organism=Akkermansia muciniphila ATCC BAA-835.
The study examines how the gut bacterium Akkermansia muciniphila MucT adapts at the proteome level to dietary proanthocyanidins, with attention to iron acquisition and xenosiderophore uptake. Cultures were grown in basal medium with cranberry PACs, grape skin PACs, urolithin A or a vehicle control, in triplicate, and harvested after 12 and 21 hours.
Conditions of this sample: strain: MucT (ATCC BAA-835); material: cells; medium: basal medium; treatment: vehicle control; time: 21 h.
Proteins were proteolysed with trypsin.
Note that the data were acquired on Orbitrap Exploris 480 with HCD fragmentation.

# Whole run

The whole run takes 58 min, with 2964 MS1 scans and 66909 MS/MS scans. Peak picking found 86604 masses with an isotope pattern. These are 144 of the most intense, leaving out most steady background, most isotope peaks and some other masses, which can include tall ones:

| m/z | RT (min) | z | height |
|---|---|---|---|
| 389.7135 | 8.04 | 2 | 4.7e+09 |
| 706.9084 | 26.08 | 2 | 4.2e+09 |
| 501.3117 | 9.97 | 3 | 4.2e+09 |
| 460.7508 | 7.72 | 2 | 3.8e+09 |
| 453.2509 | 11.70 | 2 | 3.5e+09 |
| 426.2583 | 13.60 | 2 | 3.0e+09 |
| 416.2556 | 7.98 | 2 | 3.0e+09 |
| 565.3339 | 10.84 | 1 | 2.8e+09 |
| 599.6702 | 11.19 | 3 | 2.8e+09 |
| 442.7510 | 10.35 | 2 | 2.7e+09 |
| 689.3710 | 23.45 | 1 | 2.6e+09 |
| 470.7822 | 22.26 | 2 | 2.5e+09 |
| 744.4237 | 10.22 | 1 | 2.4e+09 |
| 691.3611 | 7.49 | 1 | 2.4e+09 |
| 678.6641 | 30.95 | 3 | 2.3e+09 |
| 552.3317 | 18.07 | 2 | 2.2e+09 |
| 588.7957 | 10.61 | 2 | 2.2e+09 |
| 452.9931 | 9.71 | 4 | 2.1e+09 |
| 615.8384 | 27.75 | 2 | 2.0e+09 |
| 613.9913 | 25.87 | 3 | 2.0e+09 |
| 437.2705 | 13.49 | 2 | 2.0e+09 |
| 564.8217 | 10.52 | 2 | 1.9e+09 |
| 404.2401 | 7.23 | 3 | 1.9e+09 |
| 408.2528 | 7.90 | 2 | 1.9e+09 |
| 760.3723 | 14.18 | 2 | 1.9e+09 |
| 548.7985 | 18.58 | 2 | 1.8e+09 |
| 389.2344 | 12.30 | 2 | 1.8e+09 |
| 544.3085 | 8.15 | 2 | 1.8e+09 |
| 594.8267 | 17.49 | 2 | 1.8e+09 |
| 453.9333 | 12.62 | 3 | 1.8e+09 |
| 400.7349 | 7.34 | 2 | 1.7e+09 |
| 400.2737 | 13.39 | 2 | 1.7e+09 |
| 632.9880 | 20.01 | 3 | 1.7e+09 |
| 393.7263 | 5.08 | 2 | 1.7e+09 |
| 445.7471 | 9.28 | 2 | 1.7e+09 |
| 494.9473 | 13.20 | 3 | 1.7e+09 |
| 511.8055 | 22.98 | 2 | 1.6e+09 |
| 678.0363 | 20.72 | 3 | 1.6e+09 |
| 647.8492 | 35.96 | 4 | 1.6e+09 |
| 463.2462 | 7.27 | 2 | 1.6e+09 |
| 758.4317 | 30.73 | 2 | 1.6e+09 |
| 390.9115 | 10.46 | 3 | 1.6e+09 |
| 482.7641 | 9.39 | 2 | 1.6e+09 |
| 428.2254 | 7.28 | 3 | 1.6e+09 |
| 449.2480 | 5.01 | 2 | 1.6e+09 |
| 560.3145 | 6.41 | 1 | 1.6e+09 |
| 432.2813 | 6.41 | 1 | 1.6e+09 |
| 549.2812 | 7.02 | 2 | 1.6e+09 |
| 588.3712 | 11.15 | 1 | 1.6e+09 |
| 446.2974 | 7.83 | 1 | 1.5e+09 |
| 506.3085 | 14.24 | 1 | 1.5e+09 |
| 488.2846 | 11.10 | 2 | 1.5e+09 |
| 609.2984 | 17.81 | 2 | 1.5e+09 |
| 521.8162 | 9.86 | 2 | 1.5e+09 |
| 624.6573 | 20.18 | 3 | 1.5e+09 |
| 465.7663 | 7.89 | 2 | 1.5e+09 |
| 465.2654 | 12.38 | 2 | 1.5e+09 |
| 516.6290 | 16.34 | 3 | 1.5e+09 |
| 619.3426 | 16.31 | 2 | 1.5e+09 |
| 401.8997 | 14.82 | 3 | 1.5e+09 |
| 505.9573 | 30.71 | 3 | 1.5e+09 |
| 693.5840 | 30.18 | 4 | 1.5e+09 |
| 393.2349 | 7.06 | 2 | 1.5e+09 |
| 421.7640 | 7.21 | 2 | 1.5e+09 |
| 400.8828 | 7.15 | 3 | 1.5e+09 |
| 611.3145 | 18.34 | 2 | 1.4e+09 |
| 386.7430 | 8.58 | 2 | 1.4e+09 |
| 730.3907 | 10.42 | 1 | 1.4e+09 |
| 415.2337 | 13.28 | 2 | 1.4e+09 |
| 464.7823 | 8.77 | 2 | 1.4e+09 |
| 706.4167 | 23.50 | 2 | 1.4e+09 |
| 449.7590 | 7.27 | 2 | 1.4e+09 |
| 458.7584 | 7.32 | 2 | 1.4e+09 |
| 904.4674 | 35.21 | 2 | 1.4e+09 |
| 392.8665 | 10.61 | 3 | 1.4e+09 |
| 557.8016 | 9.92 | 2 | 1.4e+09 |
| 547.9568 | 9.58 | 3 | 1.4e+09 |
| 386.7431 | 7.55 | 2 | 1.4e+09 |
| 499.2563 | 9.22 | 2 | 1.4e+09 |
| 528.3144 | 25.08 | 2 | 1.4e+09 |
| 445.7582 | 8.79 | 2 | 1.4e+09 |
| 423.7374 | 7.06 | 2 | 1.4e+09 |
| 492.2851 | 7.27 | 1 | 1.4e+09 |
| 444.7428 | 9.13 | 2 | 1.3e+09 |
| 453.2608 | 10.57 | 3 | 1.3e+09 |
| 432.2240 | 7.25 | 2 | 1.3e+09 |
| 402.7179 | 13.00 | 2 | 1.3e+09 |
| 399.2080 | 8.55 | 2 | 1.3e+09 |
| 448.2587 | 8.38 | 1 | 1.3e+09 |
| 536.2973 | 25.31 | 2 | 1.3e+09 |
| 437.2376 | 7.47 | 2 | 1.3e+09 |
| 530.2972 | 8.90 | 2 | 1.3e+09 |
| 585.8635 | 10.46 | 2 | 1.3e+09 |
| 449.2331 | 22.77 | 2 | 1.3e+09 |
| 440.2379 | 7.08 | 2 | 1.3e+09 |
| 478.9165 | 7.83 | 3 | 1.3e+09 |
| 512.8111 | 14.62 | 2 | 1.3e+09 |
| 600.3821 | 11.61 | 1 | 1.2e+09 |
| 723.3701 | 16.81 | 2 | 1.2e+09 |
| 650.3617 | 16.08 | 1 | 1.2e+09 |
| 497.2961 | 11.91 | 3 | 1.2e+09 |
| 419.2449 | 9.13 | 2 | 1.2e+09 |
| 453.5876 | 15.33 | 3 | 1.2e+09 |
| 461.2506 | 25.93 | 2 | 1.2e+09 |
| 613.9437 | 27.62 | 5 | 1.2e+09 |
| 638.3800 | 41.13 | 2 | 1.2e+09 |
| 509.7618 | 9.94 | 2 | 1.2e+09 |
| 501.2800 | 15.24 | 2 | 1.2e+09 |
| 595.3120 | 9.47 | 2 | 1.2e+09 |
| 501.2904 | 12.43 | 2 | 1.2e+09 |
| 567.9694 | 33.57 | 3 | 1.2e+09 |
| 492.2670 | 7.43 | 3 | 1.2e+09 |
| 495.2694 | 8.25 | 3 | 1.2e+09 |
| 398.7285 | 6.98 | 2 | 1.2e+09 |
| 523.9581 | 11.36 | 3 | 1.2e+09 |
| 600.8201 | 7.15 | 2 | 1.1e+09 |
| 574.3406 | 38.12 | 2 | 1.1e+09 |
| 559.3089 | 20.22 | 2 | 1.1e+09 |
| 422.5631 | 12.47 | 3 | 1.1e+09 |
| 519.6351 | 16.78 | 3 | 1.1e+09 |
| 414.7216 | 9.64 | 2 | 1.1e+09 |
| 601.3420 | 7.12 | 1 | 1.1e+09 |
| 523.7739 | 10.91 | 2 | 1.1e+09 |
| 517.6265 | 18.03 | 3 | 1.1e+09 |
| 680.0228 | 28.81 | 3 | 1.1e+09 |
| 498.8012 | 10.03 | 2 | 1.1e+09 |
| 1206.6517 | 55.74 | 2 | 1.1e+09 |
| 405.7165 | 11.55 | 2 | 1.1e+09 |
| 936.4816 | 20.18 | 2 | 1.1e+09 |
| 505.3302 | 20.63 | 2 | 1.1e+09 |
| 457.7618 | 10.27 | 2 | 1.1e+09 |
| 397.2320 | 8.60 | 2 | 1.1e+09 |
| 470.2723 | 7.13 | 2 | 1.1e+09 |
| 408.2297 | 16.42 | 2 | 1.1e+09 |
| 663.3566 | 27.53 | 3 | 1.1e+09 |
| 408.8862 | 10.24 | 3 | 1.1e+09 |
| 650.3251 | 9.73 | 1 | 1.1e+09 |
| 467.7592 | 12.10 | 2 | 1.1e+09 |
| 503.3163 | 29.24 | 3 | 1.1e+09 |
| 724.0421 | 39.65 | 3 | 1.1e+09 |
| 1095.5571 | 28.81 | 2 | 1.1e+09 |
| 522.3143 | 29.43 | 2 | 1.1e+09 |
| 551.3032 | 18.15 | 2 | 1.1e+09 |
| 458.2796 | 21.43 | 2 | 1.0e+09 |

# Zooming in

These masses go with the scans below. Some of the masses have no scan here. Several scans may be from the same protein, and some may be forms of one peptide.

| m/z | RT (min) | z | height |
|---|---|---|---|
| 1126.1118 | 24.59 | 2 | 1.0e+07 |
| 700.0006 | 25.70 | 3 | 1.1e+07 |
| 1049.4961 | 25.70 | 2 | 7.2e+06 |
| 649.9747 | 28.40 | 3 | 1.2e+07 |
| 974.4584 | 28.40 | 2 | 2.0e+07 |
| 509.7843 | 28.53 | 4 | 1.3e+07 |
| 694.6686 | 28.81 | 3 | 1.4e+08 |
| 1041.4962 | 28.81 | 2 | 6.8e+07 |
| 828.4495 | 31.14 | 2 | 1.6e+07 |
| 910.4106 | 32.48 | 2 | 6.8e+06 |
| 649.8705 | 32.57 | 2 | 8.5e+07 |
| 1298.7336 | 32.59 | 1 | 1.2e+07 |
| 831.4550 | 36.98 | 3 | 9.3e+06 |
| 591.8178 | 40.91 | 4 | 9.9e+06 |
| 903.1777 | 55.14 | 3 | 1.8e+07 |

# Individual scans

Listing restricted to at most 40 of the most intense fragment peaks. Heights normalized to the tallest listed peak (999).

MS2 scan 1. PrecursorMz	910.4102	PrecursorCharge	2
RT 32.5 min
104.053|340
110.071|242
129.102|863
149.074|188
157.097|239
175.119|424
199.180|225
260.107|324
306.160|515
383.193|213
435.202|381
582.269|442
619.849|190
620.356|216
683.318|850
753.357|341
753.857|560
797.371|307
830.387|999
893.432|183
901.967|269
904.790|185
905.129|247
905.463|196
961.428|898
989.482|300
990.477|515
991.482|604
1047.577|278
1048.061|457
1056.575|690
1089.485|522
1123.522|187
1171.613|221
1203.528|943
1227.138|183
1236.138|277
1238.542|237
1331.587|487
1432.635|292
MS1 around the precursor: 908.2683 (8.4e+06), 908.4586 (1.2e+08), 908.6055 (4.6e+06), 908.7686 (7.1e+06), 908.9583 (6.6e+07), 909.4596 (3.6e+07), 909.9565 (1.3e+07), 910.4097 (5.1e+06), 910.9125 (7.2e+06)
Candidate peptides:
- GVSGSTQNQMFTFEMR (prob. 99%)
Annotated peaks:
104.053|340 M immonium
110.071|242 unassigned
129.102|863 a2
149.074|188 unassigned
157.097|239 b2
175.119|424 y1
199.180|225 unassigned
260.107|324 int QM
306.160|515 y2
383.193|213 unassigned
435.202|381 y3
582.269|442 y4
619.849|190 unassigned
620.356|216 unassigned
683.318|850 y5
753.357|341 unassigned
753.857|560 unassigned
797.371|307 unassigned
830.387|999 y6
893.432|183 unassigned
901.967|269 unassigned
904.790|185 unassigned
905.129|247 unassigned
905.463|196 unassigned
961.428|898 y7
989.482|300 unassigned
990.477|515 unassigned
991.482|604 unassigned
1047.577|278 unassigned
1048.061|457 unassigned
1056.575|690 unassigned
1089.485|522 y8
1123.522|187 unassigned
1171.613|221 unassigned
1203.528|943 y9
1227.138|183 unassigned
1236.138|277 unassigned
1238.542|237 b12
1331.587|487 y10
1432.635|292 y11

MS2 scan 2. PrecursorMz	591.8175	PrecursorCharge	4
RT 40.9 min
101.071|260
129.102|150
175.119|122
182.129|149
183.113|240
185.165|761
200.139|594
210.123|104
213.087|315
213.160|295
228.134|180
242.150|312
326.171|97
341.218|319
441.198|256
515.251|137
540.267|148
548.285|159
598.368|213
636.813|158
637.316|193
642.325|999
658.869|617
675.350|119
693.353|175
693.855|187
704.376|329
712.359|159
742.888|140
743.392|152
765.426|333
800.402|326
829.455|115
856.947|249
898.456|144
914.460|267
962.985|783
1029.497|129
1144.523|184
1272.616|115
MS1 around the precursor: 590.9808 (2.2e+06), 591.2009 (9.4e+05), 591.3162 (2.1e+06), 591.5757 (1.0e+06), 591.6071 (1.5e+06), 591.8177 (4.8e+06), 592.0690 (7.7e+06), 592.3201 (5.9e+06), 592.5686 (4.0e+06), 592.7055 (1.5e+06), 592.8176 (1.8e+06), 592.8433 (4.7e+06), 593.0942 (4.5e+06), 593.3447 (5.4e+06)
Candidate peptides:
- VLQVPDIDVLKDMGHGVLMER (prob. 99%)
Annotated peaks:
101.071|260 Q immonium
129.102|150 unassigned
175.119|122 y1
182.129|149 unassigned
183.113|240 unassigned
185.165|761 a2
200.139|594 int QV-CO
210.123|104 unassigned
213.087|315 int PD
213.160|295 b2
228.134|180 int QV
242.150|312 int LQ
326.171|97 int PDI
341.218|319 b3
441.198|256 int PDID
515.251|137 y9 2+
540.267|148 int PDIDV
548.285|159 y4
598.368|213 unassigned
636.813|158 y11 2+
637.316|193 y11 2+ 13C
642.325|999 y17 3+
658.869|617 unassigned
675.350|119 y18 3+
693.353|175 y12 2+
693.855|187 y12 2+ 13C
704.376|329 y6
712.359|159 unassigned
742.888|140 y13 2+
743.392|152 y13 2+ 13C
765.426|333 unassigned
800.402|326 y14 2+
829.455|115 unassigned
856.947|249 y15 2+
898.456|144 y8
914.460|267 y16 2+
962.985|783 y17 2+
1029.497|129 y9
1144.523|184 y10
1272.616|115 y11

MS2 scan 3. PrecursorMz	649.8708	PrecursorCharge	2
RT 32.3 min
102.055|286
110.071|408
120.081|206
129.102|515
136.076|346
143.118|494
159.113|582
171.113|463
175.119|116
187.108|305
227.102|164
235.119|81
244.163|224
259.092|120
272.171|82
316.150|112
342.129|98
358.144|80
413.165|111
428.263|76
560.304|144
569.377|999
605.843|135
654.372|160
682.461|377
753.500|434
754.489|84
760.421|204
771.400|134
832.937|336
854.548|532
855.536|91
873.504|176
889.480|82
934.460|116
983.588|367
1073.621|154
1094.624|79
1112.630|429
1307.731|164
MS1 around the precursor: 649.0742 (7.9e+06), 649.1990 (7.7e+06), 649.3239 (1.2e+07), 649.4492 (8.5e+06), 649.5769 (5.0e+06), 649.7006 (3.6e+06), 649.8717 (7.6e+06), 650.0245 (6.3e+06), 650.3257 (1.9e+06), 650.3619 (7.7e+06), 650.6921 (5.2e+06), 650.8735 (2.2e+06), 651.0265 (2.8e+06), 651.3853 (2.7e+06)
Candidate peptides:
- SVEETALPLLAR (prob. 99%)
Annotated peaks:
102.055|286 E immonium
110.071|408 unassigned
120.081|206 unassigned
129.102|515 unassigned
136.076|346 unassigned
143.118|494 unassigned
159.113|582 a2
171.113|463 unassigned
175.119|116 y1
187.108|305 b2
227.102|164 unassigned
235.119|81 unassigned
244.163|224 unassigned
259.092|120 int EE
272.171|82 unassigned
316.150|112 b3
342.129|98 unassigned
358.144|80 unassigned
413.165|111 unassigned
428.263|76 unassigned
560.304|144 unassigned
569.377|999 y5
605.843|135 unassigned
654.372|160 unassigned
682.461|377 y6
753.500|434 y7
754.489|84 unassigned
760.421|204 unassigned
771.400|134 unassigned
832.937|336 unassigned
854.548|532 y8
855.536|91 unassigned
873.504|176 unassigned
889.480|82 unassigned
934.460|116 unassigned
983.588|367 y9
1073.621|154 unassigned
1094.624|79 y10-H2O
1112.630|429 y10
1307.731|164 unassigned
Probable second peptide in the scan: AVLPEMPHSIISIGGTTPK, charge 3, m/z 650.03; its peaks: b2 171.113, y2 244.163, y6 560.304, y8 760.421, y9 873.504, y11 1073.621, y13 1307.731

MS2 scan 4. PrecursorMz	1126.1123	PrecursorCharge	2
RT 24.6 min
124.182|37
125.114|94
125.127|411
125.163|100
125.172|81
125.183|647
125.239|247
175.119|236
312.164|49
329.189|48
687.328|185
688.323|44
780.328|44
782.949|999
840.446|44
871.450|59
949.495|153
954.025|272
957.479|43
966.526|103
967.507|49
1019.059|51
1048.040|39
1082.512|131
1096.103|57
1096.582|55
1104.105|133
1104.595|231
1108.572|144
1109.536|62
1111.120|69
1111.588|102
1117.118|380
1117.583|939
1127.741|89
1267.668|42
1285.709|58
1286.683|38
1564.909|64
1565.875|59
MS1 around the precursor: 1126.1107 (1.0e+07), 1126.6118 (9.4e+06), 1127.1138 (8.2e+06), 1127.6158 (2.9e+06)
Candidate peptides:
- SKEGVADALSLTIPTGSGVHRR (prob. 60%)
Annotated peaks:
124.182|37 unassigned
125.114|94 unassigned
125.127|411 unassigned
125.163|100 unassigned
125.172|81 unassigned
125.183|647 unassigned
125.239|247 unassigned
175.119|236 y1
312.164|49 unassigned
329.189|48 unassigned
687.328|185 b7
688.323|44 unassigned
780.328|44 unassigned
782.949|999 y15 2+
840.446|44 unassigned
871.450|59 b9
949.495|153 y9-NH3
954.025|272 y19 2+
957.479|43 unassigned
966.526|103 y9
967.507|49 unassigned
1019.059|51 unassigned
1048.040|39 unassigned
1082.512|131 unassigned
1096.103|57 unassigned
1096.582|55 unassigned
1104.105|133 unassigned
1104.595|231 unassigned
1108.572|144 unassigned
1109.536|62 unassigned
1111.120|69 unassigned
1111.588|102 unassigned
1117.118|380 p-H2O 2+
1117.583|939 p-NH3 2+
1127.741|89 unassigned
1267.668|42 unassigned
1285.709|58 b13
1286.683|38 unassigned
1564.909|64 y15
1565.875|59 unassigned

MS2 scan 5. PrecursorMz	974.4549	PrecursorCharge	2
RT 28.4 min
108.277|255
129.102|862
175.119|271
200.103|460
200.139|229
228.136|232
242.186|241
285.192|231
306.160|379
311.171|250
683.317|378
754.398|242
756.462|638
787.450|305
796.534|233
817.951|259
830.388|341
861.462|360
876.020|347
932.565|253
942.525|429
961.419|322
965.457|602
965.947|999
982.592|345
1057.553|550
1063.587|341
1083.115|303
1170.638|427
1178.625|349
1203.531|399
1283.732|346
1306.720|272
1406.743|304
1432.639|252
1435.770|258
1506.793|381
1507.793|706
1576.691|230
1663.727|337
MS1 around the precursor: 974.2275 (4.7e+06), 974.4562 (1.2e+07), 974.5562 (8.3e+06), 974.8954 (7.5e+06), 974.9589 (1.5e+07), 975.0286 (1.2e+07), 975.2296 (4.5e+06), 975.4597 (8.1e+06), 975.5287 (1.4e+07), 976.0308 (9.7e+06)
Compared with scan 1, the neutral mass is about 128.09 Da heavier. Recurring here: scan 1's y1, y2, y5, y6, y7, y9 and y11. Shifted by that mass: scan 1's b2 to 285.192 (b3 here).
Candidate peptides:
- KGVSGSTQNQMFTFEMR (prob. 99%)
Annotated peaks:
108.277|255 unassigned
129.102|862 unassigned
175.119|271 y1
200.103|460 unassigned
200.139|229 unassigned
228.136|232 unassigned
242.186|241 unassigned
285.192|231 b3
306.160|379 y2
311.171|250 unassigned
683.317|378 y5
754.398|242 unassigned
756.462|638 unassigned
787.450|305 unassigned
796.534|233 unassigned
817.951|259 unassigned
830.388|341 y6
861.462|360 unassigned
876.020|347 unassigned
932.565|253 unassigned
942.525|429 unassigned
961.419|322 y7
965.457|602 p-H2O 2+
965.947|999 p-NH3 2+
982.592|345 unassigned
1057.553|550 unassigned
1063.587|341 unassigned
1083.115|303 unassigned
1170.638|427 unassigned
1178.625|349 unassigned
1203.531|399 y9
1283.732|346 unassigned
1306.720|272 unassigned
1406.743|304 unassigned
1432.639|252 y11
1435.770|258 unassigned
1506.793|381 unassigned
1507.793|706 unassigned
1576.691|230 y13
1663.727|337 y14
Probable second peptide in the scan: AQLKAEKDYIGLTMLPR, charge 2, m/z 974.04; its peaks: b2 200.103, y7 787.450, y10 1178.625, y11 1306.720, y12 1435.770, y13 1506.793

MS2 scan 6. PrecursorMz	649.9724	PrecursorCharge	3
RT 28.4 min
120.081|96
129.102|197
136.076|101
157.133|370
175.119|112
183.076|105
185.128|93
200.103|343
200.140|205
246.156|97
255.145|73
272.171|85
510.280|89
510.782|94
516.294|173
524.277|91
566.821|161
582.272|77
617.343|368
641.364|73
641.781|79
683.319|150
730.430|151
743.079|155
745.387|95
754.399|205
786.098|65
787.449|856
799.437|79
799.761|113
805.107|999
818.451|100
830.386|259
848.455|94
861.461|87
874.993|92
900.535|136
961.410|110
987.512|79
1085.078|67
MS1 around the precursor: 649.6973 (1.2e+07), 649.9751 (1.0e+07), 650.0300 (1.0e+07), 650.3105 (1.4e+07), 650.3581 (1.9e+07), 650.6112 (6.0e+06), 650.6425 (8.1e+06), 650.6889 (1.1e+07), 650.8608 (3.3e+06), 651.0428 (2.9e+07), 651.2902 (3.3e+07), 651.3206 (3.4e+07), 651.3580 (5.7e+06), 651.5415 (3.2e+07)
Same neutral mass as scan 5, in a different charge state and at about the same time. Shared peaks include that scan's y1, y5 and y6.
Candidate peptides:
- KGVSGSTQNQMFTFEMR (prob. 90%)
Annotated peaks:
120.081|96 F immonium
129.102|197 unassigned
136.076|101 unassigned
157.133|370 unassigned
175.119|112 y1
183.076|105 unassigned
185.128|93 unassigned
200.103|343 unassigned
200.140|205 unassigned
246.156|97 unassigned
255.145|73 unassigned
272.171|85 unassigned
510.280|89 unassigned
510.782|94 unassigned
516.294|173 unassigned
524.277|91 unassigned
566.821|161 unassigned
582.272|77 y4
617.343|368 unassigned
641.364|73 unassigned
641.781|79 unassigned
683.319|150 y5
730.430|151 unassigned
743.079|155 unassigned
745.387|95 b8
754.399|205 unassigned
786.098|65 unassigned
787.449|856 unassigned
799.437|79 unassigned
799.761|113 unassigned
805.107|999 unassigned
818.451|100 unassigned
830.386|259 y6
848.455|94 unassigned
861.461|87 unassigned
874.993|92 unassigned
900.535|136 unassigned
961.410|110 unassigned
987.512|79 unassigned
1085.078|67 unassigned
Probable second peptide in the scan: AQLKAEKDYIGLTMLPR, charge 3, m/z 649.70; its peaks: b2 200.103, y2 272.171, y4 516.294, y5 617.343, b6 641.364, y6 730.430, y7 787.449, y8 900.535

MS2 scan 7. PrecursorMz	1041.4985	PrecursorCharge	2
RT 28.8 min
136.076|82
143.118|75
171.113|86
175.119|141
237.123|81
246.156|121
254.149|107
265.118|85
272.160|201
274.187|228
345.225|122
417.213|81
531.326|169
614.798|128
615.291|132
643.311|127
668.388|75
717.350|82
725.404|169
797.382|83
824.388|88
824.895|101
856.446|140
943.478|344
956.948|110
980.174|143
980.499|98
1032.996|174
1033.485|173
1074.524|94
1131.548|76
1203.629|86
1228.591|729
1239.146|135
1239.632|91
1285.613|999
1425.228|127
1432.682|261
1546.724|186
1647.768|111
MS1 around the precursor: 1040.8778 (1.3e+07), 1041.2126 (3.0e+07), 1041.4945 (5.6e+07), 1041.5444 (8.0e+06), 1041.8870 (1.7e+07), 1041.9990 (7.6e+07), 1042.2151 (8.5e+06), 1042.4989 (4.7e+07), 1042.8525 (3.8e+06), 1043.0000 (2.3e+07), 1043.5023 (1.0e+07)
Candidate peptides:
- GITYTNFGPGMSMGHSVVAR (prob. 99%)
Annotated peaks:
136.076|82 Y immonium
143.118|75 a2
171.113|86 b2
175.119|141 y1
237.123|81 int TY-CO
246.156|121 y2
254.149|107 b3-H2O
265.118|85 int TY
272.160|201 b3
274.187|228 unassigned
345.225|122 y3
417.213|81 b4-H2O
531.326|169 y5
614.798|128 y12 2+
615.291|132 unassigned
643.311|127 y13 2+
668.388|75 y6
717.350|82 unassigned
725.404|169 y7
797.382|83 b7
824.388|88 y16 2+
824.895|101 y16 2+ 13C
856.446|140 y8
943.478|344 y9
956.948|110 unassigned
980.174|143 unassigned
980.499|98 unassigned
1032.996|174 unassigned
1033.485|173 unassigned
1074.524|94 y10
1131.548|76 y11
1203.629|86 unassigned
1228.591|729 y12
1239.146|135 unassigned
1239.632|91 unassigned
1285.613|999 y13
1425.228|127 unassigned
1432.682|261 y14
1546.724|186 y15
1647.768|111 y16

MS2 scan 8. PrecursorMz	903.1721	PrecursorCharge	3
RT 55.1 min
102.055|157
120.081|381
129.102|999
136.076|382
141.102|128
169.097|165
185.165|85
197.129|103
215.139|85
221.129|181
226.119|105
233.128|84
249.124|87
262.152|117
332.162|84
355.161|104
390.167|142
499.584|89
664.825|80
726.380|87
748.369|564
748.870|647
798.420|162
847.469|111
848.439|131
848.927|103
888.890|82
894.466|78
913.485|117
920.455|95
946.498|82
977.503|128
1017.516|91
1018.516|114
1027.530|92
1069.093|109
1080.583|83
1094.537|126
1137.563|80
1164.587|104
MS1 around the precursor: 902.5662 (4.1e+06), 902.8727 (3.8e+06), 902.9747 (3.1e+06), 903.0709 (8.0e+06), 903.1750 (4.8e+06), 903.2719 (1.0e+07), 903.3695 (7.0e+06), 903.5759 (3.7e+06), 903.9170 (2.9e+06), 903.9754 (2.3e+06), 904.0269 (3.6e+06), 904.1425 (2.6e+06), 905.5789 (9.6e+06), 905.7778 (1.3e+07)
Candidate peptides: no confident match

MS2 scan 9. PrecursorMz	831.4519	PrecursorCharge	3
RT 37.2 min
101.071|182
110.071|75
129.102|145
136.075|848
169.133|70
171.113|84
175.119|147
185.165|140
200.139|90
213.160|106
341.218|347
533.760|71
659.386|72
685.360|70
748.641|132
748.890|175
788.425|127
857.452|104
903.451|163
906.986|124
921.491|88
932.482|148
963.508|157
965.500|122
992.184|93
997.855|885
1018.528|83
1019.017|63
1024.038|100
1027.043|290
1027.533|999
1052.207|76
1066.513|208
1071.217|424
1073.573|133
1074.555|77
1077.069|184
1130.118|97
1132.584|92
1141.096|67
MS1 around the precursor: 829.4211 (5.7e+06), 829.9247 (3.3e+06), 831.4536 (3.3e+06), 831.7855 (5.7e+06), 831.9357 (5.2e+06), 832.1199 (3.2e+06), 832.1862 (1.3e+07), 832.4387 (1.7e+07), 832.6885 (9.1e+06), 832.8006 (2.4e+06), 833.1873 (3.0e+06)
Against scan 2, the neutral mass is about 128.09 Da heavier. The peaks in common include scan 2's b2 and b3. Moved by the same mass, divided by the ion's charge: scan 2's y17 2+ to 1027.043 (y18 2+ here).
Candidate peptides:
- VLQVPDIDVLKDMGHGVLMERK (prob. 60%)
Annotated peaks:
101.071|182 Q immonium
110.071|75 H immonium
129.102|145 y1-H2O
136.075|848 unassigned
169.133|70 unassigned
171.113|84 unassigned
175.119|147 unassigned
185.165|140 a2
200.139|90 unassigned
213.160|106 b2
341.218|347 b3
533.760|71 unassigned
659.386|72 b12-H2O 2+
685.360|70 unassigned
748.641|132 unassigned
748.890|175 y13-NH3 2+
788.425|127 unassigned
857.452|104 unassigned
903.451|163 unassigned
906.986|124 unassigned
921.491|88 unassigned
932.482|148 unassigned
963.508|157 unassigned
965.500|122 unassigned
992.184|93 unassigned
997.855|885 unassigned
1018.528|83 y18-NH3 2+
1019.017|63 unassigned
1024.038|100 unassigned
1027.043|290 y18 2+
1027.533|999 unassigned
1052.207|76 unassigned
1066.513|208 unassigned
1071.217|424 unassigned
1073.573|133 unassigned
1074.555|77 unassigned
1077.069|184 unassigned
1130.118|97 unassigned
1132.584|92 unassigned
1141.096|67 unassigned

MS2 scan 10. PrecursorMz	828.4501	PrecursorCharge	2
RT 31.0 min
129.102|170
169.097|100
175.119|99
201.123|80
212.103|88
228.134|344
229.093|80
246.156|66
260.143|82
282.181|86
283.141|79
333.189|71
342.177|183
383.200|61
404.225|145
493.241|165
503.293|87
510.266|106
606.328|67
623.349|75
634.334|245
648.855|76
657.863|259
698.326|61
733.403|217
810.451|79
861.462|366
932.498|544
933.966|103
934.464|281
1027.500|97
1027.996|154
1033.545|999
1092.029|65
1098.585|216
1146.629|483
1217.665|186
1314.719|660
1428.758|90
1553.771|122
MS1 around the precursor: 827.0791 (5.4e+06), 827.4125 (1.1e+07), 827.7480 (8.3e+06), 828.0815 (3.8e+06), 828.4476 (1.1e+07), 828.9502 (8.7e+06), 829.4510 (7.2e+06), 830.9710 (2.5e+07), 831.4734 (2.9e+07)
Candidate peptides:
- INNPALTAQVMVASAR (prob. 99%)
Annotated peaks:
129.102|170 unassigned
169.097|100 int PA
175.119|99 y1
201.123|80 unassigned
212.103|88 int NP
228.134|344 b2
229.093|80 int NN
246.156|66 y2
260.143|82 unassigned
282.181|86 int PAL
283.141|79 int NPA
333.189|71 y3
342.177|183 b3
383.200|61 unassigned
404.225|145 y4
493.241|165 b5-NH3
503.293|87 y5
510.266|106 b5
606.328|67 b6-NH3
623.349|75 b6
634.334|245 y6
648.855|76 y13-H2O 2+
657.863|259 y13 2+
698.326|61 unassigned
733.403|217 y7
810.451|79 unassigned
861.462|366 y8
932.498|544 y9
933.966|103 unassigned
934.464|281 unassigned
1027.500|97 unassigned
1027.996|154 unassigned
1033.545|999 y10
1092.029|65 unassigned
1098.585|216 unassigned
1146.629|483 y11
1217.665|186 y12
1314.719|660 y13
1428.758|90 y14
1553.771|122 unassigned

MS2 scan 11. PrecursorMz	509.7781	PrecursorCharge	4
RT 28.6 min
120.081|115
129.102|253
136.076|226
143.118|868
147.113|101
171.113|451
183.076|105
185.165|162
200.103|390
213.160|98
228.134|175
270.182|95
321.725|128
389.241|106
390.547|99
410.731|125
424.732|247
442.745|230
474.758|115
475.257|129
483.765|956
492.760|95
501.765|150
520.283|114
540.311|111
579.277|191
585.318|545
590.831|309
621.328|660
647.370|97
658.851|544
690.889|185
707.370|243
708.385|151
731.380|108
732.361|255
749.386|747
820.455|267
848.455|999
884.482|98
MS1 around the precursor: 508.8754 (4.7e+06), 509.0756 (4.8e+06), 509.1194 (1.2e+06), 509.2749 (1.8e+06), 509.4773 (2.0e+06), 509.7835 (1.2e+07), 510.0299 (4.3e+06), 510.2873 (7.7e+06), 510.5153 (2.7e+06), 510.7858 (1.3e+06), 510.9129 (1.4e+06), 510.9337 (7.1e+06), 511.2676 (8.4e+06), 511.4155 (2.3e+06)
Candidate peptides:
- EGVADALSLTIPTGSGVHRR (prob. 90%)
Annotated peaks:
120.081|115 unassigned
129.102|253 unassigned
136.076|226 unassigned
143.118|868 unassigned
147.113|101 unassigned
171.113|451 unassigned
183.076|105 unassigned
185.165|162 unassigned
200.103|390 unassigned
213.160|98 unassigned
228.134|175 int GVA
270.182|95 unassigned
321.725|128 unassigned
389.241|106 unassigned
390.547|99 unassigned
410.731|125 unassigned
424.732|247 unassigned
442.745|230 unassigned
474.758|115 y9-H2O 2+
475.257|129 y9-NH3 2+
483.765|956 y9 2+
492.760|95 unassigned
501.765|150 unassigned
520.283|114 unassigned
540.311|111 y10 2+
579.277|191 unassigned
585.318|545 unassigned
590.831|309 y11 2+
621.328|660 b19 3+
647.370|97 y12 2+
658.851|544 unassigned
690.889|185 y13 2+
707.370|243 unassigned
708.385|151 unassigned
731.380|108 unassigned
732.361|255 unassigned
749.386|747 unassigned
820.455|267 unassigned
848.455|999 unassigned
884.482|98 unassigned

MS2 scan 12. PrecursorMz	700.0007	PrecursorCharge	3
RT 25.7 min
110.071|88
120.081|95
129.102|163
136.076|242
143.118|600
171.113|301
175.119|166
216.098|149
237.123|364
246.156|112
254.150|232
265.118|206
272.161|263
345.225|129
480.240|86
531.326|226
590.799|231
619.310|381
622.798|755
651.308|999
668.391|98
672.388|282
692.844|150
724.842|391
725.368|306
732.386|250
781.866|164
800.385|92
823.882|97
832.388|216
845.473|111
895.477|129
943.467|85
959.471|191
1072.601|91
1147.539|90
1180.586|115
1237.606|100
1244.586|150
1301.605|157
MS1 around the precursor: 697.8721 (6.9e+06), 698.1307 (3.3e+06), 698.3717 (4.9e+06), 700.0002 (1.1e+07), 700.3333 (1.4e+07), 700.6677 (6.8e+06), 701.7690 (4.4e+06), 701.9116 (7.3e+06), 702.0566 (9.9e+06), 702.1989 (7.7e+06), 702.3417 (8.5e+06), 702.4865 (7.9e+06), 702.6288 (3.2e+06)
Against scan 7, the neutral mass is about 16.00 Da heavier. Recurring here: that scan's b2, b3, y1, y2, y3 and y5. Moved by the same mass, divided by the ion's charge: that scan's y9 to 959.471, y11 to 1147.539, y12 to 1244.586, y12 2+ to 622.798, y13 to 1301.605.
Candidate peptides:
- GITYTNFGPGMSM[Oxidation]GHSVVAR (prob. 98%)
Annotated peaks:
110.071|88 H immonium
120.081|95 F immonium
129.102|163 unassigned
136.076|242 Y immonium
143.118|600 a2
171.113|301 b2
175.119|166 y1
216.098|149 int TN
237.123|364 int TY-CO
246.156|112 y2
254.150|232 b3-H2O
265.118|206 int TY
272.161|263 b3
345.225|129 y3
480.240|86 y9 2+
531.326|226 y5
590.799|231 y12-CH4SO 2+
619.310|381 y13-CH4SO 2+
622.798|755 y12 2+
651.308|999 y13 2+
668.391|98 unassigned
672.388|282 unassigned
692.844|150 y14-CH4SO 2+
724.842|391 y14 2+
725.368|306 unassigned
732.386|250 unassigned
781.866|164 y15 2+
800.385|92 y16-CH4SO 2+
823.882|97 y16-NH3 2+
832.388|216 y16 2+
845.473|111 unassigned
895.477|129 y9-CH4SO
943.467|85 unassigned
959.471|191 y9
1072.601|91 unassigned
1147.539|90 y11
1180.586|115 y12-CH4SO
1237.606|100 y13-CH4SO
1244.586|150 y12
1301.605|157 y13

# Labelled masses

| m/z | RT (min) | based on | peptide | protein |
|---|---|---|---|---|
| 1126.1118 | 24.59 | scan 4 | SKEGVADALSLTIPTGSGVHRR (uncertain) | Meso-diaminopimelate D-dehydrogenase (B2UPE1), if the peptide is right |
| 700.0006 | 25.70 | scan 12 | GITYTNFGPGMSM[Oxidation]GHSVVAR | Meso-diaminopimelate D-dehydrogenase (B2UPE1) |
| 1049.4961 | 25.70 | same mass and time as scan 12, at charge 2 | GITYTNFGPGMSM[Oxidation]GHSVVAR | Meso-diaminopimelate D-dehydrogenase (B2UPE1) |
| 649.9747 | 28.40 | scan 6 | KGVSGSTQNQMFTFEMR | Meso-diaminopimelate D-dehydrogenase (B2UPE1) |
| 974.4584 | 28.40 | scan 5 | KGVSGSTQNQMFTFEMR | Meso-diaminopimelate D-dehydrogenase (B2UPE1) |
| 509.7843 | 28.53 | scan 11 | EGVADALSLTIPTGSGVHRR | Meso-diaminopimelate D-dehydrogenase (B2UPE1) |
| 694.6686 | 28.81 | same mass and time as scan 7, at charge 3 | GITYTNFGPGMSMGHSVVAR | Meso-diaminopimelate D-dehydrogenase (B2UPE1) |
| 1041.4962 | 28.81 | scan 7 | GITYTNFGPGMSMGHSVVAR | Meso-diaminopimelate D-dehydrogenase (B2UPE1) |
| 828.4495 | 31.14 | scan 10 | INNPALTAQVMVASAR | Meso-diaminopimelate D-dehydrogenase (B2UPE1) |
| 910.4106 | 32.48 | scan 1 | GVSGSTQNQMFTFEMR | Meso-diaminopimelate D-dehydrogenase (B2UPE1) |
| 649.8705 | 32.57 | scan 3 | SVEETALPLLAR | Meso-diaminopimelate D-dehydrogenase (B2UPE1) |
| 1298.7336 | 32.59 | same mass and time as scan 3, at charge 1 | SVEETALPLLAR | Meso-diaminopimelate D-dehydrogenase (B2UPE1) |
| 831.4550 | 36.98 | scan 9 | VLQVPDIDVLKDMGHGVLMERK (uncertain) | Meso-diaminopimelate D-dehydrogenase (B2UPE1), if the peptide is right |
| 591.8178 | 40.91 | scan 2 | VLQVPDIDVLKDMGHGVLMER | Meso-diaminopimelate D-dehydrogenase (B2UPE1) |
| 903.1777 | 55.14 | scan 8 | unlabelled | - |

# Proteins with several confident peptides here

- Scans 1, 2, 3, 5, 6, 7, 10, 11 and 12: 7 peptides of Meso-diaminopimelate D-dehydrogenase (Amuc_0581, B2UPE1). These scans cover residues 66-77, 134-153, 156-175 and 207-260 of its 293 residues. Scans 4 and 9 may belong here too.